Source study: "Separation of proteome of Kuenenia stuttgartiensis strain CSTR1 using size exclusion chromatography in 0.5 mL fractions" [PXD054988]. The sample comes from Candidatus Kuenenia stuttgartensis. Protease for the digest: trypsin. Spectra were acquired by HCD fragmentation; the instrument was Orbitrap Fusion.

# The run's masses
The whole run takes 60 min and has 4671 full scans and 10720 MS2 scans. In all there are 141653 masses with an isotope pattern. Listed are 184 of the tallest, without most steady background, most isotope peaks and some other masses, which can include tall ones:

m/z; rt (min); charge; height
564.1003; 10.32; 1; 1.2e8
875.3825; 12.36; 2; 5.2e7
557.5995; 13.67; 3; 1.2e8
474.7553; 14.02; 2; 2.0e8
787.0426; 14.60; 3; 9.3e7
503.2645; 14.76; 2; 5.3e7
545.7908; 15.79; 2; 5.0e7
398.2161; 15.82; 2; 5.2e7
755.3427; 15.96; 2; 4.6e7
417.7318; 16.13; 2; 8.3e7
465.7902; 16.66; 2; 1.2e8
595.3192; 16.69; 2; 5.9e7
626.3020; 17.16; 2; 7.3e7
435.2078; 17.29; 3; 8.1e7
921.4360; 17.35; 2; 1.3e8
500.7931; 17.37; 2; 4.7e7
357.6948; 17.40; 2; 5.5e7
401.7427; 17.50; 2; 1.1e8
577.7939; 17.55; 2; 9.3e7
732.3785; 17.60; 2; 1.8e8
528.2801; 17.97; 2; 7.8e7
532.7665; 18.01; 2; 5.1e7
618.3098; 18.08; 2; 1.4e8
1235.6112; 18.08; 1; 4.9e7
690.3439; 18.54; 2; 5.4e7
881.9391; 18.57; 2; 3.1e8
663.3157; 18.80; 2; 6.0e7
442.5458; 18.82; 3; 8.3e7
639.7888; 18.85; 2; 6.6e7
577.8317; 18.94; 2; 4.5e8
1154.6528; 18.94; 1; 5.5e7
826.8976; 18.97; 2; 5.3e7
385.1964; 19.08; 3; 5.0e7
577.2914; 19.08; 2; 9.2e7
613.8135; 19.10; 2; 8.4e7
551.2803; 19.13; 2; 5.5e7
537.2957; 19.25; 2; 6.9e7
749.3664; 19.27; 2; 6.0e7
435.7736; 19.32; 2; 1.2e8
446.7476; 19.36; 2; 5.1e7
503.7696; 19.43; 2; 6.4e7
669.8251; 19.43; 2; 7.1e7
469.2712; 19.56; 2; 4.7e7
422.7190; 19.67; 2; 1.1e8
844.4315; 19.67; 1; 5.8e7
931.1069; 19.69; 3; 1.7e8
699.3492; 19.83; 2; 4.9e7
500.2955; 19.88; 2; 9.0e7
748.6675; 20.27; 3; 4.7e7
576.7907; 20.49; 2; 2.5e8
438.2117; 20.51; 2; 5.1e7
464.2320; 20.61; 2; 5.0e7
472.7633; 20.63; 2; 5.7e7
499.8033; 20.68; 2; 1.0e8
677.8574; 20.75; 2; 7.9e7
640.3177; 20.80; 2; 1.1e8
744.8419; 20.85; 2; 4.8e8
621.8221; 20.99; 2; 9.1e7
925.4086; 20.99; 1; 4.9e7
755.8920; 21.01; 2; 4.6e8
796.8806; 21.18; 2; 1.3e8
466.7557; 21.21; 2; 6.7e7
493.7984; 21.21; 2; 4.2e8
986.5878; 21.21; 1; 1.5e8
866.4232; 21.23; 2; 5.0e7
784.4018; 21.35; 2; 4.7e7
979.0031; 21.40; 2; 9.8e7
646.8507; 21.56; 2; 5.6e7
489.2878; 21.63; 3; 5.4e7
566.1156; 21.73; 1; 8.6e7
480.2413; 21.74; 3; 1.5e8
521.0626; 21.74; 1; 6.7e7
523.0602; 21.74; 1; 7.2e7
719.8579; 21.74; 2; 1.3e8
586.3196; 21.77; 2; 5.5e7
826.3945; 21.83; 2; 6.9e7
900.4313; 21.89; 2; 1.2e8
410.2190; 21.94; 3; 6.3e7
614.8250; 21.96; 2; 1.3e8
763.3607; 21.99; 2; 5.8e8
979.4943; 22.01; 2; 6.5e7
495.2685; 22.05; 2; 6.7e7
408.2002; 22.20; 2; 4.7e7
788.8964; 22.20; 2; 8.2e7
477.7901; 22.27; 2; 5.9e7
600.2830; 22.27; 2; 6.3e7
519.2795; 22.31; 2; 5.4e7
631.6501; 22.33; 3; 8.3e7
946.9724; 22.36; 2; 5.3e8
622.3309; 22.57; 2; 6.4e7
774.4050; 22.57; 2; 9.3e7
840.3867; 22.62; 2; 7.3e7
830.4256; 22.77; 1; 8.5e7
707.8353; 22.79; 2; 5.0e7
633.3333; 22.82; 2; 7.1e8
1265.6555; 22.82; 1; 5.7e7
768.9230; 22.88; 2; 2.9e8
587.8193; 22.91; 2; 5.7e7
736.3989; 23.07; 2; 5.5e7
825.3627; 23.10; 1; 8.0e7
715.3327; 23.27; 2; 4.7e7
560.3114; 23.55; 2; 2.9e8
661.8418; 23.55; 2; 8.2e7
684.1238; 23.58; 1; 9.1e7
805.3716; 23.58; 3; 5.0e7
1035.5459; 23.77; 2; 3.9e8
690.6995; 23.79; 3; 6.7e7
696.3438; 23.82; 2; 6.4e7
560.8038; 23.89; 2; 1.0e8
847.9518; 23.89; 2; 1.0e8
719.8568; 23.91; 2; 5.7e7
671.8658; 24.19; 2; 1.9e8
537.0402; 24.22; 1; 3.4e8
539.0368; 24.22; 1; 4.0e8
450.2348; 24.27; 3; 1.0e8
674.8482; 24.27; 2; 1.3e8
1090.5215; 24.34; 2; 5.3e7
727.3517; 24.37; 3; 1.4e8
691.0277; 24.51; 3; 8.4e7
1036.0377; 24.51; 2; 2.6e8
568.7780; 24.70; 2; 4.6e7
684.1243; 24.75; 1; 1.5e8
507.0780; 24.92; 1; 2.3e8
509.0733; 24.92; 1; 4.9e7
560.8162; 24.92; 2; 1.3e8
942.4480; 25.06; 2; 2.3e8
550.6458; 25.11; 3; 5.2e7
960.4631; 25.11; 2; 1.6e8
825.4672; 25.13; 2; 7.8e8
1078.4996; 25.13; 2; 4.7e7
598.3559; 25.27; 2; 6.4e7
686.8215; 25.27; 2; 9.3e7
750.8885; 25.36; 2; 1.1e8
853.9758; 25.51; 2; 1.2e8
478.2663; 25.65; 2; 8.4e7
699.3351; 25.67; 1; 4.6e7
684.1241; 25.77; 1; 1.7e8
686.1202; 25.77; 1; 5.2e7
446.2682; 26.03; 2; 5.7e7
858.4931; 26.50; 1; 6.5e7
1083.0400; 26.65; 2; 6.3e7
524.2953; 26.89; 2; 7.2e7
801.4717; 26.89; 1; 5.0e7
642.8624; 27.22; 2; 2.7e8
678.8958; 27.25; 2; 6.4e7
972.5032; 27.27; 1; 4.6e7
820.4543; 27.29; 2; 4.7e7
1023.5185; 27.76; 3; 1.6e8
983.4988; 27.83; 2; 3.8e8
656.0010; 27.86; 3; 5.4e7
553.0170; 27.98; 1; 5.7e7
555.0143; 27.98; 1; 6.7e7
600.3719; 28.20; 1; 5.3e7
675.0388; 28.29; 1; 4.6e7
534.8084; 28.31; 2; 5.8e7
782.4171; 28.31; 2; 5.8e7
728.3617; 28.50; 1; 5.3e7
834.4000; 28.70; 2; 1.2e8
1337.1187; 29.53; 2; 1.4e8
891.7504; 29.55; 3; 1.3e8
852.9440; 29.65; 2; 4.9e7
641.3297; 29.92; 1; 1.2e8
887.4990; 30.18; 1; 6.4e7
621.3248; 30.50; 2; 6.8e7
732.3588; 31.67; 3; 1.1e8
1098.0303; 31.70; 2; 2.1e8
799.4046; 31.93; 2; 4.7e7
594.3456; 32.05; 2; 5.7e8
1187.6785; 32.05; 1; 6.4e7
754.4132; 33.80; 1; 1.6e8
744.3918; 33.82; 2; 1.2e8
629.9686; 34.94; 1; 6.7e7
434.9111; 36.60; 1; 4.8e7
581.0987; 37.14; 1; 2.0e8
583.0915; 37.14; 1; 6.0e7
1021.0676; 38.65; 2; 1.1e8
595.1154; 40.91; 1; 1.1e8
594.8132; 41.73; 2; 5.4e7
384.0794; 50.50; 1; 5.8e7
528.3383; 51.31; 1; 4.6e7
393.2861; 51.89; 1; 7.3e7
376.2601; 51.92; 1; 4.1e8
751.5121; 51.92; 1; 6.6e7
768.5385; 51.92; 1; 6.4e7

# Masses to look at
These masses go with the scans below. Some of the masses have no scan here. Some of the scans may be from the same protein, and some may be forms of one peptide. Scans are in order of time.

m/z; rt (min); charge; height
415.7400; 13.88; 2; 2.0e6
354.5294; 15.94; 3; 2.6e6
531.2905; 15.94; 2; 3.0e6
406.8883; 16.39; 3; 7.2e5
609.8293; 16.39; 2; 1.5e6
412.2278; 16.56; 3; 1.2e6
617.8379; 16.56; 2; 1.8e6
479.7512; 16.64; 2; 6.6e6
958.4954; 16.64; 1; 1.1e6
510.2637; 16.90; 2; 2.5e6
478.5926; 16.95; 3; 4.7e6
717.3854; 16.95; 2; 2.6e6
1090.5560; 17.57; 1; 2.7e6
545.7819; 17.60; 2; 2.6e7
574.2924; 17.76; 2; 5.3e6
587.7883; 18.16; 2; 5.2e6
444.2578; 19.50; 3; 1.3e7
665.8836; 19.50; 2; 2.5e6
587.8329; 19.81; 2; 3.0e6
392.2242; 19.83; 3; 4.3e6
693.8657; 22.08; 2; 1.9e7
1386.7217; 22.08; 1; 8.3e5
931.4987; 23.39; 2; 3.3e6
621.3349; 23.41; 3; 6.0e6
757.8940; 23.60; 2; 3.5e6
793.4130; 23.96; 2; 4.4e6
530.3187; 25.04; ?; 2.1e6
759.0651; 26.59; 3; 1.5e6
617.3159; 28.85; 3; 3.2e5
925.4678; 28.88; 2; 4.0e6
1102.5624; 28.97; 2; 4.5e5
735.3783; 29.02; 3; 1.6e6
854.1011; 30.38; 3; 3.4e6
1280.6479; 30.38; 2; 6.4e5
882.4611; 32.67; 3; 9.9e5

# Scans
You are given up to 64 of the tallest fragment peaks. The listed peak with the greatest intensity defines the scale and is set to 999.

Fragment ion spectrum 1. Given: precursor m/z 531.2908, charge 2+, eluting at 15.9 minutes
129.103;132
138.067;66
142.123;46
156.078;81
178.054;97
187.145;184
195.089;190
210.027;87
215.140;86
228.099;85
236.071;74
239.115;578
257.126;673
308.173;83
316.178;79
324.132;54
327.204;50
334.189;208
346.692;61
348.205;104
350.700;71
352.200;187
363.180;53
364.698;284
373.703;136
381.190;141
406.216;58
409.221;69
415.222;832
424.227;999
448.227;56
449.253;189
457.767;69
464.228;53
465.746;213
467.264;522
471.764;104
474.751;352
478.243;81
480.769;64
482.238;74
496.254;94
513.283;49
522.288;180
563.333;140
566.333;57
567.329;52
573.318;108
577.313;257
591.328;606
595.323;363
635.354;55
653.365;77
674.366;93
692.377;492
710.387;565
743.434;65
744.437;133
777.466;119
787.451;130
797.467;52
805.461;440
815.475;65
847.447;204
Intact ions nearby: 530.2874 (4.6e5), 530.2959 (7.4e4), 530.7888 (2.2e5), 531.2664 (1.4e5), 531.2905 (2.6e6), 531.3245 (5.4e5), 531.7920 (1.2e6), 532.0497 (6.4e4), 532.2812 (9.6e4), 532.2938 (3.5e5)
Explained peaks: y2 = 257.126, y4 = 467.264, y5 = 566.333, y6 = 653.365, y7 = 710.387, y8 = 847.447, y8++ = 424.227, y9++ = 474.751, b2 = 215.140, b3 = 352.200, b4 = 409.221, b5 = 496.254, b6 = 595.323, b7 = 692.377, b7++ = 346.692, b8 = 805.461, b9++ = 471.764, y2-H2O = 239.115, y4-H2O = 449.253, y6-H2O = 635.354, y8-H2O++ = 415.222, y9-H2O++ = 465.746, b3-H2O = 334.189, b5-H2O = 478.243, b6-H2O = 577.313, b7-H2O = 674.366, b8-H2O = 787.451, a2 = 187.145, a6 = 567.329, a8 = 777.466, parent-H2O++ = 522.288, internal HG = 195.089, internal PLH = 348.205, internal HGSV = 381.190
Candidates:
- ITHGSVPLHT (0.99)
Protein: Small ribosomal subunit protein uS3 (rpsC, Q1Q151, Kuenenia stuttgartiensis)

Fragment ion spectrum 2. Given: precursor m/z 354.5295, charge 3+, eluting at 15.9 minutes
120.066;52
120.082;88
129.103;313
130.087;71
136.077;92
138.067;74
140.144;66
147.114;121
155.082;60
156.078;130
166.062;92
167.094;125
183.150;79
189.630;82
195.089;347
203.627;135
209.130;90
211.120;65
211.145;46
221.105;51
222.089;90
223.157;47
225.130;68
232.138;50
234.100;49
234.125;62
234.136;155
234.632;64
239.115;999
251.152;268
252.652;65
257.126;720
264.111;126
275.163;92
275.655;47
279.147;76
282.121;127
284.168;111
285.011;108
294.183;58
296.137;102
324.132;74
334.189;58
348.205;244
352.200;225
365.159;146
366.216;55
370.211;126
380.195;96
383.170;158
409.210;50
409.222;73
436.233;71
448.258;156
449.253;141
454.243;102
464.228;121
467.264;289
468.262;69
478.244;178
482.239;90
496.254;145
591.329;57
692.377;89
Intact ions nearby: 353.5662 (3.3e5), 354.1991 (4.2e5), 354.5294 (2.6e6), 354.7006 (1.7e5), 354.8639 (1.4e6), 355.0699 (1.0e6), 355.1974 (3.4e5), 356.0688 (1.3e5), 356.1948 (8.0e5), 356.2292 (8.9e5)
Same neutral mass as scan 1, in a different charge state and at about the same time. The peaks in common include scan 1's b3, b4, b5, b7, y2 and y4.
Explained peaks: y1 = 120.066, y2 = 257.126, y3 = 370.211, y4 = 467.264, y4++ = 234.136, b3 = 352.200, b4 = 409.222, b5 = 496.254, b7 = 692.377, y2-H2O = 239.115, y4-H2O = 449.253, y4-H2O++ = 225.130, b3-H2O = 334.189, b5-H2O = 478.244, a5 = 468.262, internal HGS-H2O = 264.111, internal HGS = 282.121, internal THG = 296.137, internal PLH = 348.205, internal THGS = 383.170
Candidates:
- ITHGSVPLHT (0.95)
Protein: Small ribosomal subunit protein uS3 (rpsC, Q1Q151, Kuenenia stuttgartiensis)

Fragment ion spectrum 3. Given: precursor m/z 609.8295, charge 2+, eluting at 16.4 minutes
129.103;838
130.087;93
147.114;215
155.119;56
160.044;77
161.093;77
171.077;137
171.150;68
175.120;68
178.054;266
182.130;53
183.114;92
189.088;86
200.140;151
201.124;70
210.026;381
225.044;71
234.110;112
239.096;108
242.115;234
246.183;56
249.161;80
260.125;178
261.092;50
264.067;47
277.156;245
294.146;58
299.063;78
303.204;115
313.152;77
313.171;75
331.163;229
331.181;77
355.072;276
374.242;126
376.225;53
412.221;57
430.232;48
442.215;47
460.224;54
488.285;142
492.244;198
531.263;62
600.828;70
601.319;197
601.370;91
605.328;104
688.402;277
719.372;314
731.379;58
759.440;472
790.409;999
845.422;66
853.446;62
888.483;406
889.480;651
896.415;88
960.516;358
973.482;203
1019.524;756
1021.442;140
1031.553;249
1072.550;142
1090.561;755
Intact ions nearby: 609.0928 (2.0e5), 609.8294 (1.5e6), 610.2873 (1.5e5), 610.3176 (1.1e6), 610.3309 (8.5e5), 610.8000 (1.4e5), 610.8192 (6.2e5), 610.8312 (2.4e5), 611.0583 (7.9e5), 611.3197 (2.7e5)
Explained peaks: y1 = 147.114, y2 = 246.183, y3 = 303.204, y4 = 374.242, y5 = 488.285, y6 = 601.370, y7 = 688.402, y8 = 759.440, y9 = 888.483, y10 = 1019.524, y11 = 1090.561, b2 = 200.140, b3 = 331.181, b4 = 460.224, b5 = 531.263, b7 = 731.379, b8 = 845.422, b10 = 973.482, b11 = 1072.550, y1-H2O = 129.103, y1-NH3 = 130.087, b2-H2O = 182.130, b2-NH3 = 183.114, b3-H2O = 313.171, b4-H2O = 442.215, parent-H2O++ = 600.828, parent-NH3++ = 601.319
Candidates:
- KAMEASLNAGVK (0.99)
Protein: Small ribosomal subunit protein uS3 (rpsC, Q1Q151, Kuenenia stuttgartiensis)

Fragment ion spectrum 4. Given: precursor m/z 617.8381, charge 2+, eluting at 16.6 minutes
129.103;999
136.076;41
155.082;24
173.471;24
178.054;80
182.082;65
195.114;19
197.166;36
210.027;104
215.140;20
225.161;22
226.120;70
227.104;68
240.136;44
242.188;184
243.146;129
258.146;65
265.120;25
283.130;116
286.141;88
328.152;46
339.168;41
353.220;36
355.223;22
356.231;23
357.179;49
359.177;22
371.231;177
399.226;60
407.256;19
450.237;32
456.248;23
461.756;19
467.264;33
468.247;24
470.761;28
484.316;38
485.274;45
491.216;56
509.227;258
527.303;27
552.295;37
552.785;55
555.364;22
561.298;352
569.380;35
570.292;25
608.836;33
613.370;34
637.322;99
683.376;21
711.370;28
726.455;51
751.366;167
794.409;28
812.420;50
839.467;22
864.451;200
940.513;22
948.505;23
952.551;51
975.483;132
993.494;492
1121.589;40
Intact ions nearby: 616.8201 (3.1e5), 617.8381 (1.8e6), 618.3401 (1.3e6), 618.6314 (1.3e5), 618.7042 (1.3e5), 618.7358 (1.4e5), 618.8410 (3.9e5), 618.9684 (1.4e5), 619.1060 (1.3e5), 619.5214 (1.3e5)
Explained peaks: y1 = 182.082, y2 = 283.130, y4 = 509.227, y5 = 637.322, y6 = 751.366, y7 = 864.451, y8 = 993.494, y9 = 1121.589, y9++ = 561.298, b2 = 242.188, b3 = 371.231, b4 = 484.316, b6 = 726.455, b8 = 952.551, b9++ = 527.303, y2-H2O = 265.120, y4-H2O = 491.216, y8-H2O = 975.483, y9-H2O++ = 552.295, y9-NH3++ = 552.785, b2-NH3 = 225.161, b3-H2O = 353.220, parent-H2O++ = 608.836, internal PE = 227.104, internal KE-H2O = 240.136, internal NK = 243.146, internal KE = 258.146, internal PET = 328.152, internal EIN-H2O = 339.168, internal INK = 356.231, internal EIN = 357.179, internal KPET = 456.248, internal KEIN = 485.274, immonium Y = 136.076
Candidates:
- IKEINKPETY (0.99)
Protein: Small ribosomal subunit protein uS3 (rpsC, Q1Q151, Kuenenia stuttgartiensis)

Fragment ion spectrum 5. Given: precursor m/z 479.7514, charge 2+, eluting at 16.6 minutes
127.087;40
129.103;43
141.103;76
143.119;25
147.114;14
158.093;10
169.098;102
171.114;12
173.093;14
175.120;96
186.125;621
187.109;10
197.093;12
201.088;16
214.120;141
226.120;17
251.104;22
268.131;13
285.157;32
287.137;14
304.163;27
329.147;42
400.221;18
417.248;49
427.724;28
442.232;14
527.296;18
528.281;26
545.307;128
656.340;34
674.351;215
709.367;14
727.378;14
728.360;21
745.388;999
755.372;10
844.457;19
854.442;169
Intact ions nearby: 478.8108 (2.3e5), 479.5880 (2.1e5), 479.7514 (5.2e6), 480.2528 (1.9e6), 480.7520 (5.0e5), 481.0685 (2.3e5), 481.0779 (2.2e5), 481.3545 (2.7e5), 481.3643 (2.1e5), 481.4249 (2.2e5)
Explained peaks: y1 = 175.120, y2 = 304.163, y3 = 417.248, y4 = 545.307, y5 = 674.351, y6 = 745.388, y7 = 844.457, b2 = 214.120, b3 = 285.157, y1-NH3 = 158.093, y2-NH3 = 287.137, y3-NH3 = 400.221, y4-H2O = 527.296, y4-NH3 = 528.281, y5-H2O = 656.340, y6-H2O = 727.378, y6-NH3 = 728.360, b2-NH3 = 197.093, b3-NH3 = 268.131, a2 = 186.125, internal VA-CO = 143.119, internal VA = 171.114, internal AE-CO = 173.093, internal AE = 201.088, internal AEQ = 329.147, internal AEQL = 442.232
Candidates:
- NVAEQLER (0.99)
Protein: Small ribosomal subunit protein uS3 (rpsC, Q1Q151, Kuenenia stuttgartiensis)

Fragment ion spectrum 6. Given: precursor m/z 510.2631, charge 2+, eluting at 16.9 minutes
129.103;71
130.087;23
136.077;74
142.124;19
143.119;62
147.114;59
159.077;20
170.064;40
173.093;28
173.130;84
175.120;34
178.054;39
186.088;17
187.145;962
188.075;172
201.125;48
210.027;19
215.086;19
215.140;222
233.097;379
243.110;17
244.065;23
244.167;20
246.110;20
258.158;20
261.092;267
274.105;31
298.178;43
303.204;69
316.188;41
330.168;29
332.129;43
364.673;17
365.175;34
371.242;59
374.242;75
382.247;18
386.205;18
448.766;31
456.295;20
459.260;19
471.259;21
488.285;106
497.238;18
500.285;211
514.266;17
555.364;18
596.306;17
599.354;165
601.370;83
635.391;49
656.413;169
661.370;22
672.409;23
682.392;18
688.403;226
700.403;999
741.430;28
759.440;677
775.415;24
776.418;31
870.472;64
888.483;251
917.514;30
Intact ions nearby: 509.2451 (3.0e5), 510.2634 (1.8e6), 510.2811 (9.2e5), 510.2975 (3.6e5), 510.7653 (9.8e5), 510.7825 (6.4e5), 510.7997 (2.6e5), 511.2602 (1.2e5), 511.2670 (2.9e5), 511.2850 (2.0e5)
Compared with scan 3, this peptide measures about 199.13 Da lighter. Recurring here: that scan's y1, y3, y4, y5, y6, y7, y8 and y9. Moved by the same mass: that scan's b4 to 261.092 (b2 here), b5 to 332.129 (b3 here).
Explained peaks: y1 = 147.114, y3 = 303.204, y4 = 374.242, y5 = 488.285, y6 = 601.370, y7 = 688.403, y8 = 759.440, y9 = 888.483, b2 = 261.092, b3 = 332.129, y1-H2O = 129.103, y1-NH3 = 130.087, y5-NH3 = 471.259, y8-H2O = 741.430, y9-H2O = 870.472, a2 = 233.097, internal NAG = 243.110, internal ASLN = 386.205
Candidates:
- MEASLNAGVK (0.99)
Protein: Small ribosomal subunit protein uS3 (rpsC, Q1Q151, Kuenenia stuttgartiensis)

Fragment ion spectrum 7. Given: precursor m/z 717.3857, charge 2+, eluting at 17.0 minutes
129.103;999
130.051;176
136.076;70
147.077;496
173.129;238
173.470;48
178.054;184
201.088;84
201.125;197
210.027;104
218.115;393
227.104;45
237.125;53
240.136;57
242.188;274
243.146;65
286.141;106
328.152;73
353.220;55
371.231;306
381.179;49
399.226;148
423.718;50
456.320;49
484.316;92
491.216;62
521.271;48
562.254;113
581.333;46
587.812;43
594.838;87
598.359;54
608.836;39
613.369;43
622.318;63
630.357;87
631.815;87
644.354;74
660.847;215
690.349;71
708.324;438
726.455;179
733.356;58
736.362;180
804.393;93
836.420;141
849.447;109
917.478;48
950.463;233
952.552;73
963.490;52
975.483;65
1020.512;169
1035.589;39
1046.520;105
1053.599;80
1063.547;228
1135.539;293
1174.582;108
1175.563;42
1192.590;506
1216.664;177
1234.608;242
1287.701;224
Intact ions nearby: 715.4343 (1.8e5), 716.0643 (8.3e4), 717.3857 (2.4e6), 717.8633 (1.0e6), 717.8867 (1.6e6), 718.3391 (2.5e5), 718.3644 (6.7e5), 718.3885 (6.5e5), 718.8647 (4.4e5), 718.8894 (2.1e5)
Compared with scan 4, the neutral mass is about 199.10 Da heavier. The peaks in common include that scan's b2, b3, b4, b6 and b8. Moved by the same mass: scan 4's y1 to 381.179 (y3 here), y4 to 708.324 (y6 here), y5 to 836.420 (y7 here), y6 to 950.463 (y8 here), y7 to 1063.547 (y9 here).
Explained peaks: y1 = 147.077, y2 = 218.115, y3 = 381.179, y6 = 708.324, y7 = 836.420, y8 = 950.463, y9 = 1063.547, y10 = 1192.590, y11++ = 660.847, b2 = 242.188, b3 = 371.231, b4 = 484.316, b5 = 598.359, b6 = 726.455, b8 = 952.552, b9 = 1053.599, b10 = 1216.664, b10++ = 608.836, b11 = 1287.701, b11++ = 644.354, y1-NH3 = 130.051, y2-NH3 = 201.088, y9-NH3 = 1046.520, y10-H2O = 1174.582, y10-NH3 = 1175.563, b3-H2O = 353.220, b5-NH3 = 581.333, b9-H2O = 1035.589, a4 = 456.320, internal PE = 227.104, internal NK = 243.146, internal PET = 328.152, internal PETY = 491.216, internal PETYA = 562.254, immonium Y = 136.076
Candidates:
- IKEINKPETYAQ (0.99)
Protein: Small ribosomal subunit protein uS3 (rpsC, Q1Q151, Kuenenia stuttgartiensis)

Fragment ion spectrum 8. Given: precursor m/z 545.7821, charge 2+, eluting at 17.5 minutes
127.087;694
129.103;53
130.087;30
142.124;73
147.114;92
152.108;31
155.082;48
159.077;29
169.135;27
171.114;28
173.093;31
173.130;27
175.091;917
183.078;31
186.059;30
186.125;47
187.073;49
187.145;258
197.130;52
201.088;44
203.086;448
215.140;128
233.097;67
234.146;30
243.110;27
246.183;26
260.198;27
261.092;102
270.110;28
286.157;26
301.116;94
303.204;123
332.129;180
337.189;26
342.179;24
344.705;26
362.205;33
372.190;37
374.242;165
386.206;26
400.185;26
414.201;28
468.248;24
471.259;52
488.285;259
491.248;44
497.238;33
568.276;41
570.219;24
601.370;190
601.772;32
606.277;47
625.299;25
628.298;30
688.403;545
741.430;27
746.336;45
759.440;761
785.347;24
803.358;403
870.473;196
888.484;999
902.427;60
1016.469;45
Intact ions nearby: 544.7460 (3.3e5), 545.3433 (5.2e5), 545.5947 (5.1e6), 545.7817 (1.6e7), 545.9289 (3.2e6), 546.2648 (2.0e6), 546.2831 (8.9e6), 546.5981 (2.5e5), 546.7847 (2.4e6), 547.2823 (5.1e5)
Relative to scan 6, the neutral mass is about 71.04 Da heavier. The peaks in common include scan 6's y1, y3, y4, y5, y6, y7, y8 and y9. Shifted by that mass: that scan's b2 to 332.129 (b3 here).
Explained peaks: y1 = 147.114, y2 = 246.183, y3 = 303.204, y4 = 374.242, y5 = 488.285, y6 = 601.370, y7 = 688.403, y7++ = 344.705, y8 = 759.440, y9 = 888.484, b2 = 203.086, b3 = 332.129, y1-H2O = 129.103, y1-NH3 = 130.087, y5-NH3 = 471.259, y8-H2O = 741.430, y9-H2O = 870.473, a2 = 175.091, internal AS = 159.077, internal EA-CO = 173.093, internal EA-H2O = 183.078, internal EA = 201.088, internal ME-CO = 233.097, internal NAG = 243.110, internal ME = 261.092, internal NAGV = 342.179, internal ASLN = 386.206
Candidates:
- AMEASLNAGVK (0.99)
Protein: Small ribosomal subunit protein uS3 (rpsC, Q1Q151, Kuenenia stuttgartiensis)

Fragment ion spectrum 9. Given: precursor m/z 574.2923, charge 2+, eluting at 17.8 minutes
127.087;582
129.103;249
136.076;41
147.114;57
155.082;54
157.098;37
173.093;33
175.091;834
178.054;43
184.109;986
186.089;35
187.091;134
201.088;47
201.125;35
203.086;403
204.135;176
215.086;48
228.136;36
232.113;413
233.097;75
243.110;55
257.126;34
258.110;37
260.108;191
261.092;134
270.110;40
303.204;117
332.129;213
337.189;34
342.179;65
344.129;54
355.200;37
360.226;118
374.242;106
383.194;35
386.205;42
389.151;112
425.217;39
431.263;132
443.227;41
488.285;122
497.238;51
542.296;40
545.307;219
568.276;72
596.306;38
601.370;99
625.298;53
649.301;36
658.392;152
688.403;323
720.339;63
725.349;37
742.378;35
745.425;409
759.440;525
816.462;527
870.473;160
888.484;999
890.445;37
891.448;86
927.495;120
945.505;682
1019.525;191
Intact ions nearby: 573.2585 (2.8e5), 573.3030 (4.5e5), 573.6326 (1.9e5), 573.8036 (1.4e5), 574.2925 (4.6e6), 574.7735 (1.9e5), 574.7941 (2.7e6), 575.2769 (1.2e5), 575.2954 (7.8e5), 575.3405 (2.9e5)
Relative to scan 8, this peptide measures about 57.02 Da heavier. Shared peaks include that scan's y1, y3, y4, y5, y6, y7, y8 and y9. Shifted by that mass: scan 8's b2 to 260.108, b3 to 389.151.
Explained peaks: y1 = 147.114, y3 = 303.204, y4 = 374.242, y5 = 488.285, y6 = 601.370, y7 = 688.403, y8 = 759.440, y9 = 888.484, y10 = 1019.525, b2 = 260.108, b3 = 389.151, y1-H2O = 129.103, y9-H2O = 870.473, a2 = 232.113, internal AGV = 228.136, internal NAG = 243.110, internal MEA = 332.129, internal NAGV = 342.179, internal ASLN = 386.205
Candidates:
- [Carbamidomethyl]-AMEASLNAGVK (0.65)
Protein: Small ribosomal subunit protein uS3 (rpsC, Q1Q151, Kuenenia stuttgartiensis), if the peptide is right

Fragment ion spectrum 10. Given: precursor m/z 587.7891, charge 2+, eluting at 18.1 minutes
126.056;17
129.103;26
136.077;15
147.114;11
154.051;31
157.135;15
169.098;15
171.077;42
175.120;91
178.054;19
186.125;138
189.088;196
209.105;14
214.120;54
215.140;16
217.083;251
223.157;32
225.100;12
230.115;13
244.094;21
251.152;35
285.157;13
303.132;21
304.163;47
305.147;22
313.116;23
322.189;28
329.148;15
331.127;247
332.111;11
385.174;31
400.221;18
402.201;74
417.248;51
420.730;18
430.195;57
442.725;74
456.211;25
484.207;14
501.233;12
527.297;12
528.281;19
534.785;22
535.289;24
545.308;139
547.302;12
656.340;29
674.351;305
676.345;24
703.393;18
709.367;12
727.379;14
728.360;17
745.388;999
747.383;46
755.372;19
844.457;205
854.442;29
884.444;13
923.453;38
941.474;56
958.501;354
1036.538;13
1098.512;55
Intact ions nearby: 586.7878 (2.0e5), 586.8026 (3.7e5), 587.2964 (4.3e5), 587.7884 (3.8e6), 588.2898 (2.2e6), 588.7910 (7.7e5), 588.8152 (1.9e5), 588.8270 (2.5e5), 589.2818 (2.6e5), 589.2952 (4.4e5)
Compared with scan 5, the neutral mass is about 216.08 Da heavier. Shared peaks include scan 5's y1, y2, y3, y4, y5, y6 and y7. Shifted by that mass: scan 5's b2 to 430.195 (b4 here), b3 to 501.233 (b5 here).
Explained peaks: y1 = 175.120, y2 = 304.163, y3 = 417.248, y4 = 545.308, y5 = 674.351, y6 = 745.388, y7 = 844.457, y8 = 958.501, b2 = 217.083, b3 = 331.127, b4 = 430.195, b5 = 501.233, y3-NH3 = 400.221, y4-H2O = 527.297, y4-NH3 = 528.281, y5-H2O = 656.340, y6-H2O = 727.379, y6-NH3 = 728.360, y8-NH3 = 941.474, b3-H2O = 313.116, b5-NH3 = 484.207, a2 = 189.088, a3 = 303.132, a4 = 402.201, internal NV-CO = 186.125, internal NV = 214.120, internal EN = 244.094, internal NVA = 285.157, internal AEQ = 329.148
Candidates:
- SENVAEQLER (0.99)
Protein: Small ribosomal subunit protein uS3 (rpsC, Q1Q151, Kuenenia stuttgartiensis)

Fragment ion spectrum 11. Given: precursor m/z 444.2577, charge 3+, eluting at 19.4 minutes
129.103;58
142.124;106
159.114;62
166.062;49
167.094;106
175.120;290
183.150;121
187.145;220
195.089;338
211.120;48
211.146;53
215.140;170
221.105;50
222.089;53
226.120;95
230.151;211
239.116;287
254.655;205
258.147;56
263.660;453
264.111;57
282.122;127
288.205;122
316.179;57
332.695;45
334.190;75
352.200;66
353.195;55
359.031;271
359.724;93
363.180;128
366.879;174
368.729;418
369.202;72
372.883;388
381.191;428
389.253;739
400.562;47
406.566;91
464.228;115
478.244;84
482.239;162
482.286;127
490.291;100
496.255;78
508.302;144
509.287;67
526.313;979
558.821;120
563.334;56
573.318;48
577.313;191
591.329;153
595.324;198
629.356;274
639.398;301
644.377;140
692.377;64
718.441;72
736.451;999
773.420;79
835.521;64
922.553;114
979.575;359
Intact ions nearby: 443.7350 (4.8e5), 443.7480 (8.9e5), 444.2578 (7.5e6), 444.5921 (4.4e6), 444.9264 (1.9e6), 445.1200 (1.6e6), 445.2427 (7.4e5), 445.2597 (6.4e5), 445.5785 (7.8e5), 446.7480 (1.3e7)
Against scan 1, this peptide measures about 269.18 Da heavier. The peaks in common include scan 1's b2, b3, b5, b6 and b7. Moved by the same mass: scan 1's y2 to 526.313 (y4 here), y4 to 736.451 (y6 here), y5 to 835.521 (y7 here), y6 to 922.553 (y8 here), y7 to 979.575 (y9 here).
Explained peaks: y1 = 175.120, y2 = 288.205, y3 = 389.253, y4 = 526.313, y4++ = 263.660, y5 = 639.398, y6 = 736.451, y6++ = 368.729, y7 = 835.521, y8 = 922.553, y9 = 979.575, y9++ = 490.291, y10++ = 558.821, y10+++ = 372.883, y11+++ = 406.566, b2 = 215.140, b3 = 352.200, b5 = 496.255, b6 = 595.324, b7 = 692.377, y4-H2O = 508.302, y4-NH3 = 509.287, y4-H2O++ = 254.655, y6-H2O = 718.441, y6-H2O++ = 359.724, b3-H2O = 334.190, b5-H2O = 478.244, b6-H2O = 577.313, a2 = 187.145, internal HG-CO = 167.094, internal PL-CO = 183.150, internal HG = 195.089, internal TH-CO = 211.120, internal PL = 211.146, internal TH-H2O = 221.105, internal TH = 239.116, internal HGS-H2O = 264.111, internal HGS = 282.122, internal HGSV = 381.191
Candidates:
- ITHGSVPLHTLR (0.99)
Protein: Small ribosomal subunit protein uS3 (rpsC, Q1Q151, Kuenenia stuttgartiensis)

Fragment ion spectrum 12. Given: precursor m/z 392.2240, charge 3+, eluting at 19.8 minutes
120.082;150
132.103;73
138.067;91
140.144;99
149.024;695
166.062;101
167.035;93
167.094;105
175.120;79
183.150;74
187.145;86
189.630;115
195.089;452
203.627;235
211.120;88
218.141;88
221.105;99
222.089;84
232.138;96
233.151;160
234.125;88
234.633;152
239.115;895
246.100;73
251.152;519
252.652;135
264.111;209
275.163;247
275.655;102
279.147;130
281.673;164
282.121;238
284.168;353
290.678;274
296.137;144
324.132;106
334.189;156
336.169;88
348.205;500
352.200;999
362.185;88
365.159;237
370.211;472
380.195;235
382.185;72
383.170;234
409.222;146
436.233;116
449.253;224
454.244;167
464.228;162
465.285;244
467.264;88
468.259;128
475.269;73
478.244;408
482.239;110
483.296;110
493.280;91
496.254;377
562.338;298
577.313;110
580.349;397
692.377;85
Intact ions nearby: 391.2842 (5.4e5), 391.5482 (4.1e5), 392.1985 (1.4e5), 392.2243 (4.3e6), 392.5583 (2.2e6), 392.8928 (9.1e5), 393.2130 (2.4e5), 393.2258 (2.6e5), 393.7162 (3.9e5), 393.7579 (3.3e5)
Relative to scan 1, this peptide measures about 113.08 Da heavier. Shared peaks include scan 1's b3, b4, b5 and b7. Shifted by that mass: scan 1's y2 to 370.211 (y3 here), y4 to 580.349 (y5 here).
Explained peaks: y1 = 132.103, y2 = 233.151, y3 = 370.211, y4 = 483.296, y5 = 580.349, y5++ = 290.678, y8+++ = 275.163, b3 = 352.200, b4 = 409.222, b5 = 496.254, b7 = 692.377, y4-H2O = 465.285, y5-H2O = 562.338, y5-H2O++ = 281.673, b3-H2O = 334.189, b5-H2O = 478.244, b6-H2O = 577.313, a2 = 187.145, a5 = 468.259, internal HGS-H2O = 264.111, internal HGS = 282.121, internal THG = 296.137, internal PLH = 348.205, internal THGS = 383.170, internal PLHT = 449.253
Candidates:
- ITHGSVPLHTL (0.95)
Protein: Small ribosomal subunit protein uS3 (rpsC, Q1Q151, Kuenenia stuttgartiensis)

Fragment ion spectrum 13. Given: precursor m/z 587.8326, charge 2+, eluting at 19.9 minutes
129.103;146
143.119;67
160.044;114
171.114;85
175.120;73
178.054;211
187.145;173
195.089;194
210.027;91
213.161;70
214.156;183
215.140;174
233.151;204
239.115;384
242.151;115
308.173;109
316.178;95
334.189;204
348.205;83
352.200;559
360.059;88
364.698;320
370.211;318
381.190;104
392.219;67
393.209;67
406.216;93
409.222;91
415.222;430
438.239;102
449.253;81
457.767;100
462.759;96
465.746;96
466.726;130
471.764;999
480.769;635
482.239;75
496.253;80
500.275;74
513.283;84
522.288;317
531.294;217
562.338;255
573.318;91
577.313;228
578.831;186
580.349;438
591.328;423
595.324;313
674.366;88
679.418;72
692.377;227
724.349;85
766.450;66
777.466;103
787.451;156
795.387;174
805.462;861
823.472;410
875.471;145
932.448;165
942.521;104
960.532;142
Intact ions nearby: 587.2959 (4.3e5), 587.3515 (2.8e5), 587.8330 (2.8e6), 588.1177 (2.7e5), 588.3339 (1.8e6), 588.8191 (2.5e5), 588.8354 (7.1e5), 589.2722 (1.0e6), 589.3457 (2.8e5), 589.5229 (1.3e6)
Same neutral mass as scan 12, at another charge and at about the same time. The peaks in common include scan 12's b3, b4, b5, b7, y2, y3 and y5.
Explained peaks: y2 = 233.151, y3 = 370.211, y5 = 580.349, y6 = 679.418, y7 = 766.450, y8 = 823.472, y9 = 960.532, y9++ = 480.769, y10++ = 531.294, b2 = 215.140, b3 = 352.200, b4 = 409.222, b5 = 496.253, b6 = 595.324, b7 = 692.377, b8 = 805.462, b9 = 942.521, b9++ = 471.764, b10++ = 522.288, y5-H2O = 562.338, b3-H2O = 334.189, b6-H2O = 577.313, b7-H2O = 674.366, b8-H2O = 787.451, b9-H2O++ = 462.759, b10-H2O++ = 513.283, a2 = 187.145, a8 = 777.466, parent-H2O++ = 578.831, internal HG = 195.089, internal TH = 239.115, internal PLH = 348.205, internal HGSV = 381.190, internal PLHT = 449.253
Candidates:
- ITHGSVPLHTL (0.99)
Protein: Small ribosomal subunit protein uS3 (rpsC, Q1Q151, Kuenenia stuttgartiensis)

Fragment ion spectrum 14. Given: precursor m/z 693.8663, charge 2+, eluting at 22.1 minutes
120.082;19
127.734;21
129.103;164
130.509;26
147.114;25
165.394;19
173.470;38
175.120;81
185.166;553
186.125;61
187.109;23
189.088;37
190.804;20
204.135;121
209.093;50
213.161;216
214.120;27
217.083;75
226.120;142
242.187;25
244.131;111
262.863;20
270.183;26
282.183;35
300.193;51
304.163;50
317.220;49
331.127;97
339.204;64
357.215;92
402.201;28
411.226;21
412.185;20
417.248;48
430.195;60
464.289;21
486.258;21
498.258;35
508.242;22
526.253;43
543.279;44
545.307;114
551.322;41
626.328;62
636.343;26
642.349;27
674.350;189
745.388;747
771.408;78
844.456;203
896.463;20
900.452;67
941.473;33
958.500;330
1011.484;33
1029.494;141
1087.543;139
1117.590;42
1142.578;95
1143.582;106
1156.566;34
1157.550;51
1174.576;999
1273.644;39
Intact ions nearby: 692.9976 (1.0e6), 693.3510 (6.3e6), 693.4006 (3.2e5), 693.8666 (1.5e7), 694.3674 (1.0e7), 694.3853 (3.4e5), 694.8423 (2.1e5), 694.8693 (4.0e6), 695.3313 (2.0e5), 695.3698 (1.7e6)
Compared with scan 10, the neutral mass is about 212.15 Da heavier. The peaks in common include that scan's y1, y2, y3, y4, y5, y6, y7 and y8. Shifted by that mass: that scan's b3 to 543.279 (b5 here), b4 to 642.349 (b6 here).
Explained peaks: y1 = 175.120, y2 = 304.163, y3 = 417.248, y4 = 545.307, y5 = 674.350, y6 = 745.388, y7 = 844.456, y8 = 958.500, y9 = 1087.543, y10 = 1174.576, y11 = 1273.644, b2 = 213.161, b3 = 300.193, b5 = 543.279, b6 = 642.349, y8-NH3 = 941.473, y10-H2O = 1156.566, y10-NH3 = 1157.550, b3-H2O = 282.183, b4-H2O = 411.226, b5-NH3 = 526.253, a2 = 185.166, internal NV-CO = 186.125, internal VS = 187.109, internal SE-CO = 189.088, internal NV = 214.120, internal SE = 217.083, internal SEN = 331.127, internal VSEN = 430.195
Candidates:
- LVSENVAEQLER (0.99)
Protein: Small ribosomal subunit protein uS3 (rpsC, Q1Q151, Kuenenia stuttgartiensis)

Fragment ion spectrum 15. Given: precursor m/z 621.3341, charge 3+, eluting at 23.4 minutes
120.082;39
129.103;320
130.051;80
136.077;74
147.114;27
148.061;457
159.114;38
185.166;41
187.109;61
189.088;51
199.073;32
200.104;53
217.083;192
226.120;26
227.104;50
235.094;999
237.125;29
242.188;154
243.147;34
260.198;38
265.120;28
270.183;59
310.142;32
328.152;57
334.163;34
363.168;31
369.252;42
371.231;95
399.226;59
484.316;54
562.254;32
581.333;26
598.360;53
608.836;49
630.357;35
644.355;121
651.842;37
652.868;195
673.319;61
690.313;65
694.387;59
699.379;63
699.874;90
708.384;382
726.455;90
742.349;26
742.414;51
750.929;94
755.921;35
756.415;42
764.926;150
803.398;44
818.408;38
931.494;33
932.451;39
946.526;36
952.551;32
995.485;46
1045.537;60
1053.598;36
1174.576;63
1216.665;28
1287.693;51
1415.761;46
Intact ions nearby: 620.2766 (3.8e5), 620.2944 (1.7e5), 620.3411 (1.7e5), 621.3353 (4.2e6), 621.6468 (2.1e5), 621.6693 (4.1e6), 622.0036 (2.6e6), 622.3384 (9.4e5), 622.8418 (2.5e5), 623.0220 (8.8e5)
Relative to scan 7, this peptide measures about 428.22 Da heavier. Shared peaks include that scan's b5, b6, b8, b9, b10, b10++, b11 and b11++.
Explained peaks: y1 = 148.061, y2 = 235.094, y3 = 334.163, b2 = 242.188, b3 = 371.231, b4 = 484.316, b5 = 598.360, b6 = 726.455, b8 = 952.551, b9 = 1053.598, b10 = 1216.665, b10++ = 608.836, b11 = 1287.693, b11++ = 644.355, b12 = 1415.761, b12++ = 708.384, b13++ = 764.926, y1-H2O = 130.051, y2-H2O = 217.083, b5-NH3 = 581.333, b12-H2O++ = 699.379, b12-NH3++ = 699.874, b13-H2O++ = 755.921, b13-NH3++ = 756.415, internal VS-CO = 159.114, internal VS = 187.109, internal AQ = 200.104, internal PE = 227.104, internal TY-CO = 237.125, internal NK = 243.147, internal TY = 265.120, internal PET-H2O = 310.142, internal PET = 328.152, internal YAQ = 363.168, internal PETYA = 562.254, internal PETYAQ = 690.313, immonium Y = 136.077
Candidates:
- IKEINKPETYAQLVSE (0.99)
Protein: Small ribosomal subunit protein uS3 (rpsC, Q1Q151, Kuenenia stuttgartiensis)

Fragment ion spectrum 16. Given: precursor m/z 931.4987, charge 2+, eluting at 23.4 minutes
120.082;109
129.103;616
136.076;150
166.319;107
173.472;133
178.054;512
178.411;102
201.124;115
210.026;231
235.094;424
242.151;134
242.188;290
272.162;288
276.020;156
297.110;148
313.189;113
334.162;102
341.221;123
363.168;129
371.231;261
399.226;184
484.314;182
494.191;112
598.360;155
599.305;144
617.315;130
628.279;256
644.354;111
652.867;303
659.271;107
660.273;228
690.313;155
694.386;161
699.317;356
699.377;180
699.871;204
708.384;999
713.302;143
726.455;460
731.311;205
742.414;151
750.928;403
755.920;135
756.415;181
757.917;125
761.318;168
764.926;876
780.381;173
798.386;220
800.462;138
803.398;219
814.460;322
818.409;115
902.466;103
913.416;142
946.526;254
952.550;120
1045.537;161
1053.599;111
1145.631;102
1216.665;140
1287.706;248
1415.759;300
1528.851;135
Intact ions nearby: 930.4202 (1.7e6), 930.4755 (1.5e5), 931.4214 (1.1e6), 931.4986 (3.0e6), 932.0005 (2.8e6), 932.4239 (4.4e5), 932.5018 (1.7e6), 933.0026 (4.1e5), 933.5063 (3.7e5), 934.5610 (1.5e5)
The same neutral mass as scan 15, in a different charge state and at about the same time. The peaks in common include scan 15's b10, b11, b11++, b12, b12++, b13++, y2 and y3.
Explained peaks: y2 = 235.094, y3 = 334.162, b2 = 242.188, b3 = 371.231, b4 = 484.314, b5 = 598.360, b6 = 726.455, b8 = 952.550, b9 = 1053.599, b10 = 1216.665, b11 = 1287.706, b11++ = 644.354, b12 = 1415.759, b12++ = 708.384, b13 = 1528.851, b13++ = 764.926, b14++ = 814.460, b12-H2O++ = 699.377, b12-NH3++ = 699.871, b13-H2O++ = 755.920, b13-NH3++ = 756.415, internal QL = 242.151, internal AQL = 313.189, internal QLV = 341.221, internal YAQ = 363.168, internal PETYAQ = 690.313, immonium Y = 136.076
Candidates:
- IKEINKPETYAQLVSE (0.98)
Protein: Small ribosomal subunit protein uS3 (rpsC, Q1Q151, Kuenenia stuttgartiensis)

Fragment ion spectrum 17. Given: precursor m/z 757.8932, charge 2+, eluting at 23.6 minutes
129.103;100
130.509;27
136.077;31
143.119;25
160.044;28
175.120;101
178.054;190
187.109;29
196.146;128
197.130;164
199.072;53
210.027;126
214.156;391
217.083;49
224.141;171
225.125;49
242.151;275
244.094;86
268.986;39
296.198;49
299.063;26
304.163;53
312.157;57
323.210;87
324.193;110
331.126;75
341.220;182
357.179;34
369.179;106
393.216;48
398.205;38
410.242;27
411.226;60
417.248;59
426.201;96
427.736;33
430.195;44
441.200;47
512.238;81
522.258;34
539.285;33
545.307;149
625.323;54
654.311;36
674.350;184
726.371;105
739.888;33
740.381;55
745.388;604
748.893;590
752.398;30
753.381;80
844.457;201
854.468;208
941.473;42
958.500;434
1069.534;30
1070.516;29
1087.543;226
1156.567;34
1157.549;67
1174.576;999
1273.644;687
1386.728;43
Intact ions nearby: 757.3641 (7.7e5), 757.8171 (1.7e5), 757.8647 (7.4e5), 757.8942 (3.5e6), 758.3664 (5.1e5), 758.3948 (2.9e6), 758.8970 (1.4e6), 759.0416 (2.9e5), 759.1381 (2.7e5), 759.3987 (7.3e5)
Relative to scan 14, this peptide measures about 128.05 Da heavier. Recurring here: that scan's y4, y5, y6, y7, y8, y9, y10 and y11. Moved by the same mass: that scan's b2 to 341.220 (b3 here).
Explained peaks: y1 = 175.120, y2 = 304.163, y3 = 417.248, y4 = 545.307, y5 = 674.350, y6 = 745.388, y7 = 844.457, y8 = 958.500, y9 = 1087.543, y10 = 1174.576, y11 = 1273.644, y12 = 1386.728, b2 = 242.151, b3 = 341.220, y8-NH3 = 941.473, y9-H2O = 1069.534, y9-NH3 = 1070.516, y10-H2O = 1156.567, y10-NH3 = 1157.549, b2-H2O = 224.141, b2-NH3 = 225.125, b3-H2O = 323.210, b3-NH3 = 324.193, b4-H2O = 410.242, b4-NH3 = 411.226, b5-H2O = 539.285, b6-NH3 = 654.311, b7-H2O = 752.398, b7-NH3 = 753.381, a2 = 214.156, parent-H2O++ = 748.893, internal VS = 187.109, internal SE-H2O = 199.072, internal SE = 217.083, internal EN = 244.094, internal SEN = 331.126, internal VSEN = 430.195
Candidates:
- QLVSENVAEQLER (0.99)
Protein: Small ribosomal subunit protein uS3 (rpsC, Q1Q151, Kuenenia stuttgartiensis)

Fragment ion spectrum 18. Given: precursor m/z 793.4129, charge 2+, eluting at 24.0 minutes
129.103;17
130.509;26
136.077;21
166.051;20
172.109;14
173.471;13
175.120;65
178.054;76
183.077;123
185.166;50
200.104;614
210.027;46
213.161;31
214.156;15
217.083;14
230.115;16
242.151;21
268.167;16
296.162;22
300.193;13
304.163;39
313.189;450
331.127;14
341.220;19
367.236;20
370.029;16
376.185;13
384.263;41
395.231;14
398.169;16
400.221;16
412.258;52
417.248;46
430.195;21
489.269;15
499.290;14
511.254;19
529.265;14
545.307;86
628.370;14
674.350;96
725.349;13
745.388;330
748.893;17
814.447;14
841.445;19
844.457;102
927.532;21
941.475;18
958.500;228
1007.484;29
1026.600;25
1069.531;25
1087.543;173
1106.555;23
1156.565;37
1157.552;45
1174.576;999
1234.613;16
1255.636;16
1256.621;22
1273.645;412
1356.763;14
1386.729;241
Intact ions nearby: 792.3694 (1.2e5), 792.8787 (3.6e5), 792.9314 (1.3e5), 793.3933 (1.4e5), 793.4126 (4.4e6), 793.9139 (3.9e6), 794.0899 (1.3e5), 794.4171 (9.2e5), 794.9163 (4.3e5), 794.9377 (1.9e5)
Against scan 17, this peptide measures about 71.04 Da heavier. Shared peaks include that scan's y5, y6, y7, y8, y9, y10, y11 and y12. Moved by the same mass: that scan's b2 to 313.189 (b3 here), b3 to 412.258 (b4 here).
Explained peaks: y1 = 175.120, y2 = 304.163, y3 = 417.248, y4 = 545.307, y5 = 674.350, y6 = 745.388, y7 = 844.457, y8 = 958.500, y9 = 1087.543, y10 = 1174.576, y11 = 1273.645, y12 = 1386.729, b2 = 200.104, b3 = 313.189, b4 = 412.258, b5 = 499.290, b8 = 841.445, y3-NH3 = 400.221, y8-NH3 = 941.475, y9-H2O = 1069.531, y10-H2O = 1156.565, y10-NH3 = 1157.552, y11-H2O = 1255.636, y11-NH3 = 1256.621, y13-H2O++ = 748.893, b2-NH3 = 183.077, b3-NH3 = 296.162, b4-NH3 = 395.231, b7-NH3 = 725.349, a2 = 172.109, a4 = 384.263, internal LV-CO = 185.166, internal LV = 213.161, internal QL-CO = 214.156, internal SE = 217.083, internal QL = 242.151, internal LVS = 300.193, internal SEN = 331.127, internal QLV = 341.220, internal VSEN = 430.195
Candidates:
- AQLVSENVAEQLER (0.99)
Protein: Small ribosomal subunit protein uS3 (rpsC, Q1Q151, Kuenenia stuttgartiensis)

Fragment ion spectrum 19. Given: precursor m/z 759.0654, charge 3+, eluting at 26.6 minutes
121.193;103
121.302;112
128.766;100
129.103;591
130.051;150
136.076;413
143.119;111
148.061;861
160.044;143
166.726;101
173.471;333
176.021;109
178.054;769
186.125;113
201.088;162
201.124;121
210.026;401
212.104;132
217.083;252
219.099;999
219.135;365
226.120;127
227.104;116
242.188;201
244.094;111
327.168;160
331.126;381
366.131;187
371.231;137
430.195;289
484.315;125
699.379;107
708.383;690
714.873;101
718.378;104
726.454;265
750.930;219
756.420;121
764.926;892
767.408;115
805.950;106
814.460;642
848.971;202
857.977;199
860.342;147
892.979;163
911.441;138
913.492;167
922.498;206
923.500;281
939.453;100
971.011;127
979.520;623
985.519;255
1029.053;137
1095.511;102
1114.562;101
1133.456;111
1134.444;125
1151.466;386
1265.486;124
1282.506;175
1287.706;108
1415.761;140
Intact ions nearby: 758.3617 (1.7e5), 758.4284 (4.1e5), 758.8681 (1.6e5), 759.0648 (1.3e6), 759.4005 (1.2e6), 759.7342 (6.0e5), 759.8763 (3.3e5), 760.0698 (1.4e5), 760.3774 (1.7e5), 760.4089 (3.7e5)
Relative to scan 16, this peptide measures about 413.19 Da heavier. The peaks in common include scan 16's b3, b4, b6, b11, b12, b12++, b13++ and b14++.
Explained peaks: y1 = 148.061, y2 = 219.099, b2 = 242.188, b3 = 371.231, b4 = 484.315, b6 = 726.454, b11 = 1287.706, b12 = 1415.761, b12++ = 708.383, b13++ = 764.926, b14++ = 814.460, b15++ = 857.977, b16++ = 922.498, b17++ = 979.520, b18++ = 1029.053, y1-H2O = 130.051, y2-H2O = 201.088, b12-H2O++ = 699.379, b14-NH3++ = 805.950, b15-H2O++ = 848.971, b16-H2O++ = 913.492, b17-NH3++ = 971.011, internal SE = 217.083, internal PE = 227.104, internal EN = 244.094, internal SEN = 331.126, internal VSEN = 430.195, immonium Y = 136.076
Candidates:
- IKEINKPETYAQLVSENVAE (0.99)
Protein: Small ribosomal subunit protein uS3 (rpsC, Q1Q151, Kuenenia stuttgartiensis)

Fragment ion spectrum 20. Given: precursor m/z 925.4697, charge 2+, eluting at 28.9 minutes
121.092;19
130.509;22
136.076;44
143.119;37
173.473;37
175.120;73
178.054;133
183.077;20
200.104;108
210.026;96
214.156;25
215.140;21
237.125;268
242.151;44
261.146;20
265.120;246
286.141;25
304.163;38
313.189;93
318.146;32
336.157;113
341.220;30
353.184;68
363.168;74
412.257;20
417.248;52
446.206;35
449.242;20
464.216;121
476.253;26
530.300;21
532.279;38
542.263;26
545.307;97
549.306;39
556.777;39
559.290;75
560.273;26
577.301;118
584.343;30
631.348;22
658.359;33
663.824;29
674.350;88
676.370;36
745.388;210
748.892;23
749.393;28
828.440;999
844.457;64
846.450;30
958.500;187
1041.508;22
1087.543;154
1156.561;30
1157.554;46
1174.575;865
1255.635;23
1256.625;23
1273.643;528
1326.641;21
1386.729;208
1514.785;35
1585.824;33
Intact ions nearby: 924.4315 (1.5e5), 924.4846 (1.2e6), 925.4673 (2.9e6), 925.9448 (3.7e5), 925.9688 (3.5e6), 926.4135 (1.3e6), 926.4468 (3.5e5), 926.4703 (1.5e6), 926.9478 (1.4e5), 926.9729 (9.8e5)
Relative to scan 18, the neutral mass is about 264.11 Da heavier. Shared peaks include scan 18's y5, y6, y7, y8, y9, y10, y11 and y12. Moved by the same mass: scan 18's b2 to 464.216 (b4 here), b3 to 577.301 (b5 here), b4 to 676.370 (b6 here).
Explained peaks: y1 = 175.120, y2 = 304.163, y3 = 417.248, y4 = 545.307, y5 = 674.350, y6 = 745.388, y7 = 844.457, y8 = 958.500, y9 = 1087.543, y10 = 1174.575, y11 = 1273.643, y12 = 1386.729, y13 = 1514.785, y14 = 1585.824, b2 = 265.120, b3 = 336.157, b4 = 464.216, b5 = 577.301, b6 = 676.370, y10-H2O = 1156.561, y10-NH3 = 1157.554, y11-H2O = 1255.635, y11-NH3 = 1256.625, y13-H2O++ = 748.892, b3-H2O = 318.146, b4-H2O = 446.206, b5-H2O = 559.290, b5-NH3 = 560.273, b6-H2O = 658.359, a2 = 237.125, a5 = 549.306, internal AQ = 200.104, internal QL-CO = 214.156, internal QL = 242.151, internal AQL = 313.189, internal QLV = 341.220, internal YAQ = 363.168, internal AQLV = 412.257, internal YAQL = 476.253, immonium Y = 136.076, y13-H2O++ 13C = 749.393
Candidates:
- TYAQLVSENVAEQLER (0.99)
Protein: Small ribosomal subunit protein uS3 (rpsC, Q1Q151, Kuenenia stuttgartiensis)

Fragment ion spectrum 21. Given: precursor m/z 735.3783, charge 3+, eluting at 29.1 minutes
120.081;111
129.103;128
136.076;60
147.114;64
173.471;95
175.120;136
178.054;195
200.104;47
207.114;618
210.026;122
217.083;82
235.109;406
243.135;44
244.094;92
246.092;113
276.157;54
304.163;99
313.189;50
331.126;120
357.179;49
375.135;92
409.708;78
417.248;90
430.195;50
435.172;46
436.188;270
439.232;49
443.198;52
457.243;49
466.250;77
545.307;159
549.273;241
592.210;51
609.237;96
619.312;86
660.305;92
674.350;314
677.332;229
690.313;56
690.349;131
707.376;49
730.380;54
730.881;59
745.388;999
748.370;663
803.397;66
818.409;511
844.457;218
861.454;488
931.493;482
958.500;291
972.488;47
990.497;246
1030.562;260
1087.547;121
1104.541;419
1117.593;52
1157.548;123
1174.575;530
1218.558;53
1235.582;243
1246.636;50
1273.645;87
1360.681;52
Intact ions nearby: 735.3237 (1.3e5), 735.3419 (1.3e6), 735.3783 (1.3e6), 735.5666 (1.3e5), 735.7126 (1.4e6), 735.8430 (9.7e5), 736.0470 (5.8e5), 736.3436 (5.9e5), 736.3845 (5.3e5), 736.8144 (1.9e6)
Relative to scan 20, the neutral mass is about 354.19 Da heavier. Recurring here: scan 20's y4, y5, y6, y7, y8, y9, y10 and y11. Shifted by that mass: scan 20's b2 to 619.312 (b5 here), b3 to 690.349 (b6 here), b4 to 818.409 (b7 here), b5 to 931.493 (b8 here), b6 to 1030.562 (b9 here).
Explained peaks: y1 = 175.120, y2 = 304.163, y3 = 417.248, y4 = 545.307, y5 = 674.350, y6 = 745.388, y7 = 844.457, y8 = 958.500, y9 = 1087.547, y10 = 1174.575, y11 = 1273.645, b5 = 619.312, b6 = 690.349, b7 = 818.409, b7++ = 409.708, b8 = 931.493, b8++ = 466.250, b9 = 1030.562, b10 = 1117.593, b11 = 1246.636, b12 = 1360.681, b13++ = 730.380, y10-NH3 = 1157.548, b8-H2O++ = 457.243, internal AQ = 200.104, internal YA-CO = 207.114, internal SE = 217.083, internal YA = 235.109, internal LE = 243.135, internal EN = 244.094, internal AQL = 313.189, internal SEN = 331.126, internal VSEN = 430.195, internal PETYAQ = 690.313, immonium Y = 136.076, b13++ 13C = 730.881
Candidates:
- KPETYAQLVSENVAEQLER (0.99)
Protein: Small ribosomal subunit protein uS3 (rpsC, Q1Q151, Kuenenia stuttgartiensis)

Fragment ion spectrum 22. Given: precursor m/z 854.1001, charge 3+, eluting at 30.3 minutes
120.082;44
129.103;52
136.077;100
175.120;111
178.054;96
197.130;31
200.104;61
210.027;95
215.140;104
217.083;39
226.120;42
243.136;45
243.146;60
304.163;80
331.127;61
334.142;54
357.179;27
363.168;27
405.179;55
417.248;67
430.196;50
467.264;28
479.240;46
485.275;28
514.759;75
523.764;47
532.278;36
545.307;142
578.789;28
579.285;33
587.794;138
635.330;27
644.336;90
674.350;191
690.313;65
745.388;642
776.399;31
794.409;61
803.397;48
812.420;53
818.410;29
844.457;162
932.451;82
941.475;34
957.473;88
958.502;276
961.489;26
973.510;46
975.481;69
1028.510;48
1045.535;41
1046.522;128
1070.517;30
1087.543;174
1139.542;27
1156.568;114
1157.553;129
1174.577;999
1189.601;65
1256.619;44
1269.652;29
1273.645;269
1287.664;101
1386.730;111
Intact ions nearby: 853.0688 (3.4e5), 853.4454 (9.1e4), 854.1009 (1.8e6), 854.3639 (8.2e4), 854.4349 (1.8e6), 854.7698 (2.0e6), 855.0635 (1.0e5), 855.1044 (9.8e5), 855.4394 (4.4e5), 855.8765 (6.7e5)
Against scan 21, this peptide measures about 356.17 Da heavier. Recurring here: that scan's y3, y4, y5, y6, y7, y8, y9 and y11. Shifted by that mass, divided by the ion's charge: that scan's b5 to 975.481 (b8 here), b6 to 1046.522 (b9 here), b7 to 1174.577 (b10 here), b7++ to 587.794 (b10++ here), b8 to 1287.664 (b11 here).
Explained peaks: y1 = 175.120, y2 = 304.163, y3 = 417.248, y4 = 545.307, y5 = 674.350, y6 = 745.388, y7 = 844.457, y8 = 958.502, y9 = 1087.543, y11 = 1273.645, b2 = 243.136, b3 = 357.179, b4 = 485.275, b7 = 812.420, b8 = 975.481, b9 = 1046.522, b9++ = 523.764, b10 = 1174.577, b10++ = 587.794, b11 = 1287.664, b11++ = 644.336, b12 = 1386.730, y8-NH3 = 941.475, y9-NH3 = 1070.517, y11-NH3 = 1256.619, b4-H2O = 467.264, b7-H2O = 794.409, b8-H2O = 957.473, b8-H2O++ = 479.240, b9-H2O = 1028.510, b9-H2O++ = 514.759, b10-H2O = 1156.568, b10-NH3 = 1157.553, b10-H2O++ = 578.789, b10-NH3++ = 579.285, b11-H2O = 1269.652, b11-H2O++ = 635.330, a2 = 215.140, internal AQ = 200.104, internal SE = 217.083, internal NK = 243.146, internal SEN = 331.127, internal YAQ = 363.168, internal VSEN = 430.196, internal PETYAQ = 690.313, immonium Y = 136.077
Candidates:
- EINKPETYAQLVSENVAEQLER (0.99)
Protein: Small ribosomal subunit protein uS3 (rpsC, Q1Q151, Kuenenia stuttgartiensis)

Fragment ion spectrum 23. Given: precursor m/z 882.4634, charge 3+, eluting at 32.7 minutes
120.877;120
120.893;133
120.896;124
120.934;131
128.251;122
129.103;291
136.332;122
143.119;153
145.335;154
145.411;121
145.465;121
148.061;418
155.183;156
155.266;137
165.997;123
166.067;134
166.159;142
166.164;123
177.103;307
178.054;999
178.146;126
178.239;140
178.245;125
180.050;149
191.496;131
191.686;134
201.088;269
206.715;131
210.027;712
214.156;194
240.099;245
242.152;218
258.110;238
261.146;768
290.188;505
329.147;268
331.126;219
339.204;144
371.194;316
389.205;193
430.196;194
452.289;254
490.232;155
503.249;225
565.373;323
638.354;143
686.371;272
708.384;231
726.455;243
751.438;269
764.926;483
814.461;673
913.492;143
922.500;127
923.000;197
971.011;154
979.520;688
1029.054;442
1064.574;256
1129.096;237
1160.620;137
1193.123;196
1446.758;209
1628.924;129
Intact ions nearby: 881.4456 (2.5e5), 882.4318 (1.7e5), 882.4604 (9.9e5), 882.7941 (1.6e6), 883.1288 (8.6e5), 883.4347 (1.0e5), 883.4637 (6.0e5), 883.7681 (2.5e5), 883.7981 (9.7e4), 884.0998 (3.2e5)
Against scan 19, the neutral mass is about 370.19 Da heavier. The peaks in common include scan 19's b6, b12++, b13++, b14++, b16++, b17++, b18++ and y1.
Explained peaks: y1 = 148.061, y2 = 261.146, y3 = 389.205, b6 = 726.455, b12++ = 708.384, b13++ = 764.926, b14++ = 814.461, b16++ = 922.500, b17++ = 979.520, b18++ = 1029.054, b19++ = 1064.574, b20++ = 1129.096, b21++ = 1193.123, y3-H2O = 371.194, b16-H2O++ = 913.492, b17-NH3++ = 971.011, internal AEQ = 329.147, internal SEN = 331.126, internal VSEN = 430.196, b16++ 13C = 923.000
Candidates:
- IKEINKPETYAQLVSENVAEQLE (0.99)
Protein: Small ribosomal subunit protein uS3 (rpsC, Q1Q151, Kuenenia stuttgartiensis)

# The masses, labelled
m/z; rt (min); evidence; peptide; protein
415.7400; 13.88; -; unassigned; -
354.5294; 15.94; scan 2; ITHGSVPLHT; rpsC
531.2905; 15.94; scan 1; ITHGSVPLHT; rpsC
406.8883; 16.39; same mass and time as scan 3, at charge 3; KAMEASLNAGVK; rpsC
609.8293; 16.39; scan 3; KAMEASLNAGVK; rpsC
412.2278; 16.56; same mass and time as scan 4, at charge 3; IKEINKPETY; rpsC
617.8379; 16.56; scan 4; IKEINKPETY; rpsC
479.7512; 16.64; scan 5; NVAEQLER; rpsC
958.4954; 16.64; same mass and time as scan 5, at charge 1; NVAEQLER; rpsC
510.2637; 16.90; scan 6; MEASLNAGVK; rpsC
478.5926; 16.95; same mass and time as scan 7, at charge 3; IKEINKPETYAQ; rpsC
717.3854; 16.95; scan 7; IKEINKPETYAQ; rpsC
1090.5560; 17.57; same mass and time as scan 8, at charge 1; AMEASLNAGVK; rpsC
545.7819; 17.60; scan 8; AMEASLNAGVK; rpsC
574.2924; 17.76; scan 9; [Carbamidomethyl]-AMEASLNAGVK (uncertain); rpsC, if the peptide is right
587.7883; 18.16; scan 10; SENVAEQLER; rpsC
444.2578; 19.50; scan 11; ITHGSVPLHTLR; rpsC
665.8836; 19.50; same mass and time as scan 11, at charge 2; ITHGSVPLHTLR; rpsC
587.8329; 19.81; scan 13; ITHGSVPLHTL; rpsC
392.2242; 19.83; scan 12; ITHGSVPLHTL; rpsC
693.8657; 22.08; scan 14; LVSENVAEQLER; rpsC
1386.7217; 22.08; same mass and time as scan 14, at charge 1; LVSENVAEQLER; rpsC
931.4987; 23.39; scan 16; IKEINKPETYAQLVSE; rpsC
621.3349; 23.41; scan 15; IKEINKPETYAQLVSE; rpsC
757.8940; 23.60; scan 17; QLVSENVAEQLER; rpsC
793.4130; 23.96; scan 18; AQLVSENVAEQLER; rpsC
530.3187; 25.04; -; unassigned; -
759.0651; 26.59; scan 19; IKEINKPETYAQLVSENVAE; rpsC
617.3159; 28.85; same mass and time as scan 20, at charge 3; TYAQLVSENVAEQLER; rpsC
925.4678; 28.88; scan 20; TYAQLVSENVAEQLER; rpsC
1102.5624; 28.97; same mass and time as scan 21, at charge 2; KPETYAQLVSENVAEQLER; rpsC
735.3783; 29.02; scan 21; KPETYAQLVSENVAEQLER; rpsC
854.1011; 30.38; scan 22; EINKPETYAQLVSENVAEQLER; rpsC
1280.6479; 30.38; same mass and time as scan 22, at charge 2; EINKPETYAQLVSENVAEQLER; rpsC
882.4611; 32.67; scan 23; IKEINKPETYAQLVSENVAEQLE; rpsC

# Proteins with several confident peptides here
- Scans 1, 2, 3, 4, 5, 6, 7, 8, 10, 11, 12, 13, 14, 15, 16, 17, 18, 19, 20, 21, 22 and 23: 19 peptides of Small ribosomal subunit protein uS3 (rpsC, Q1Q151, Kuenenia stuttgartiensis). These scans cover residues 103-126, 136-147 and 168-179 of its 219 residues. Scan 9 may belong here too.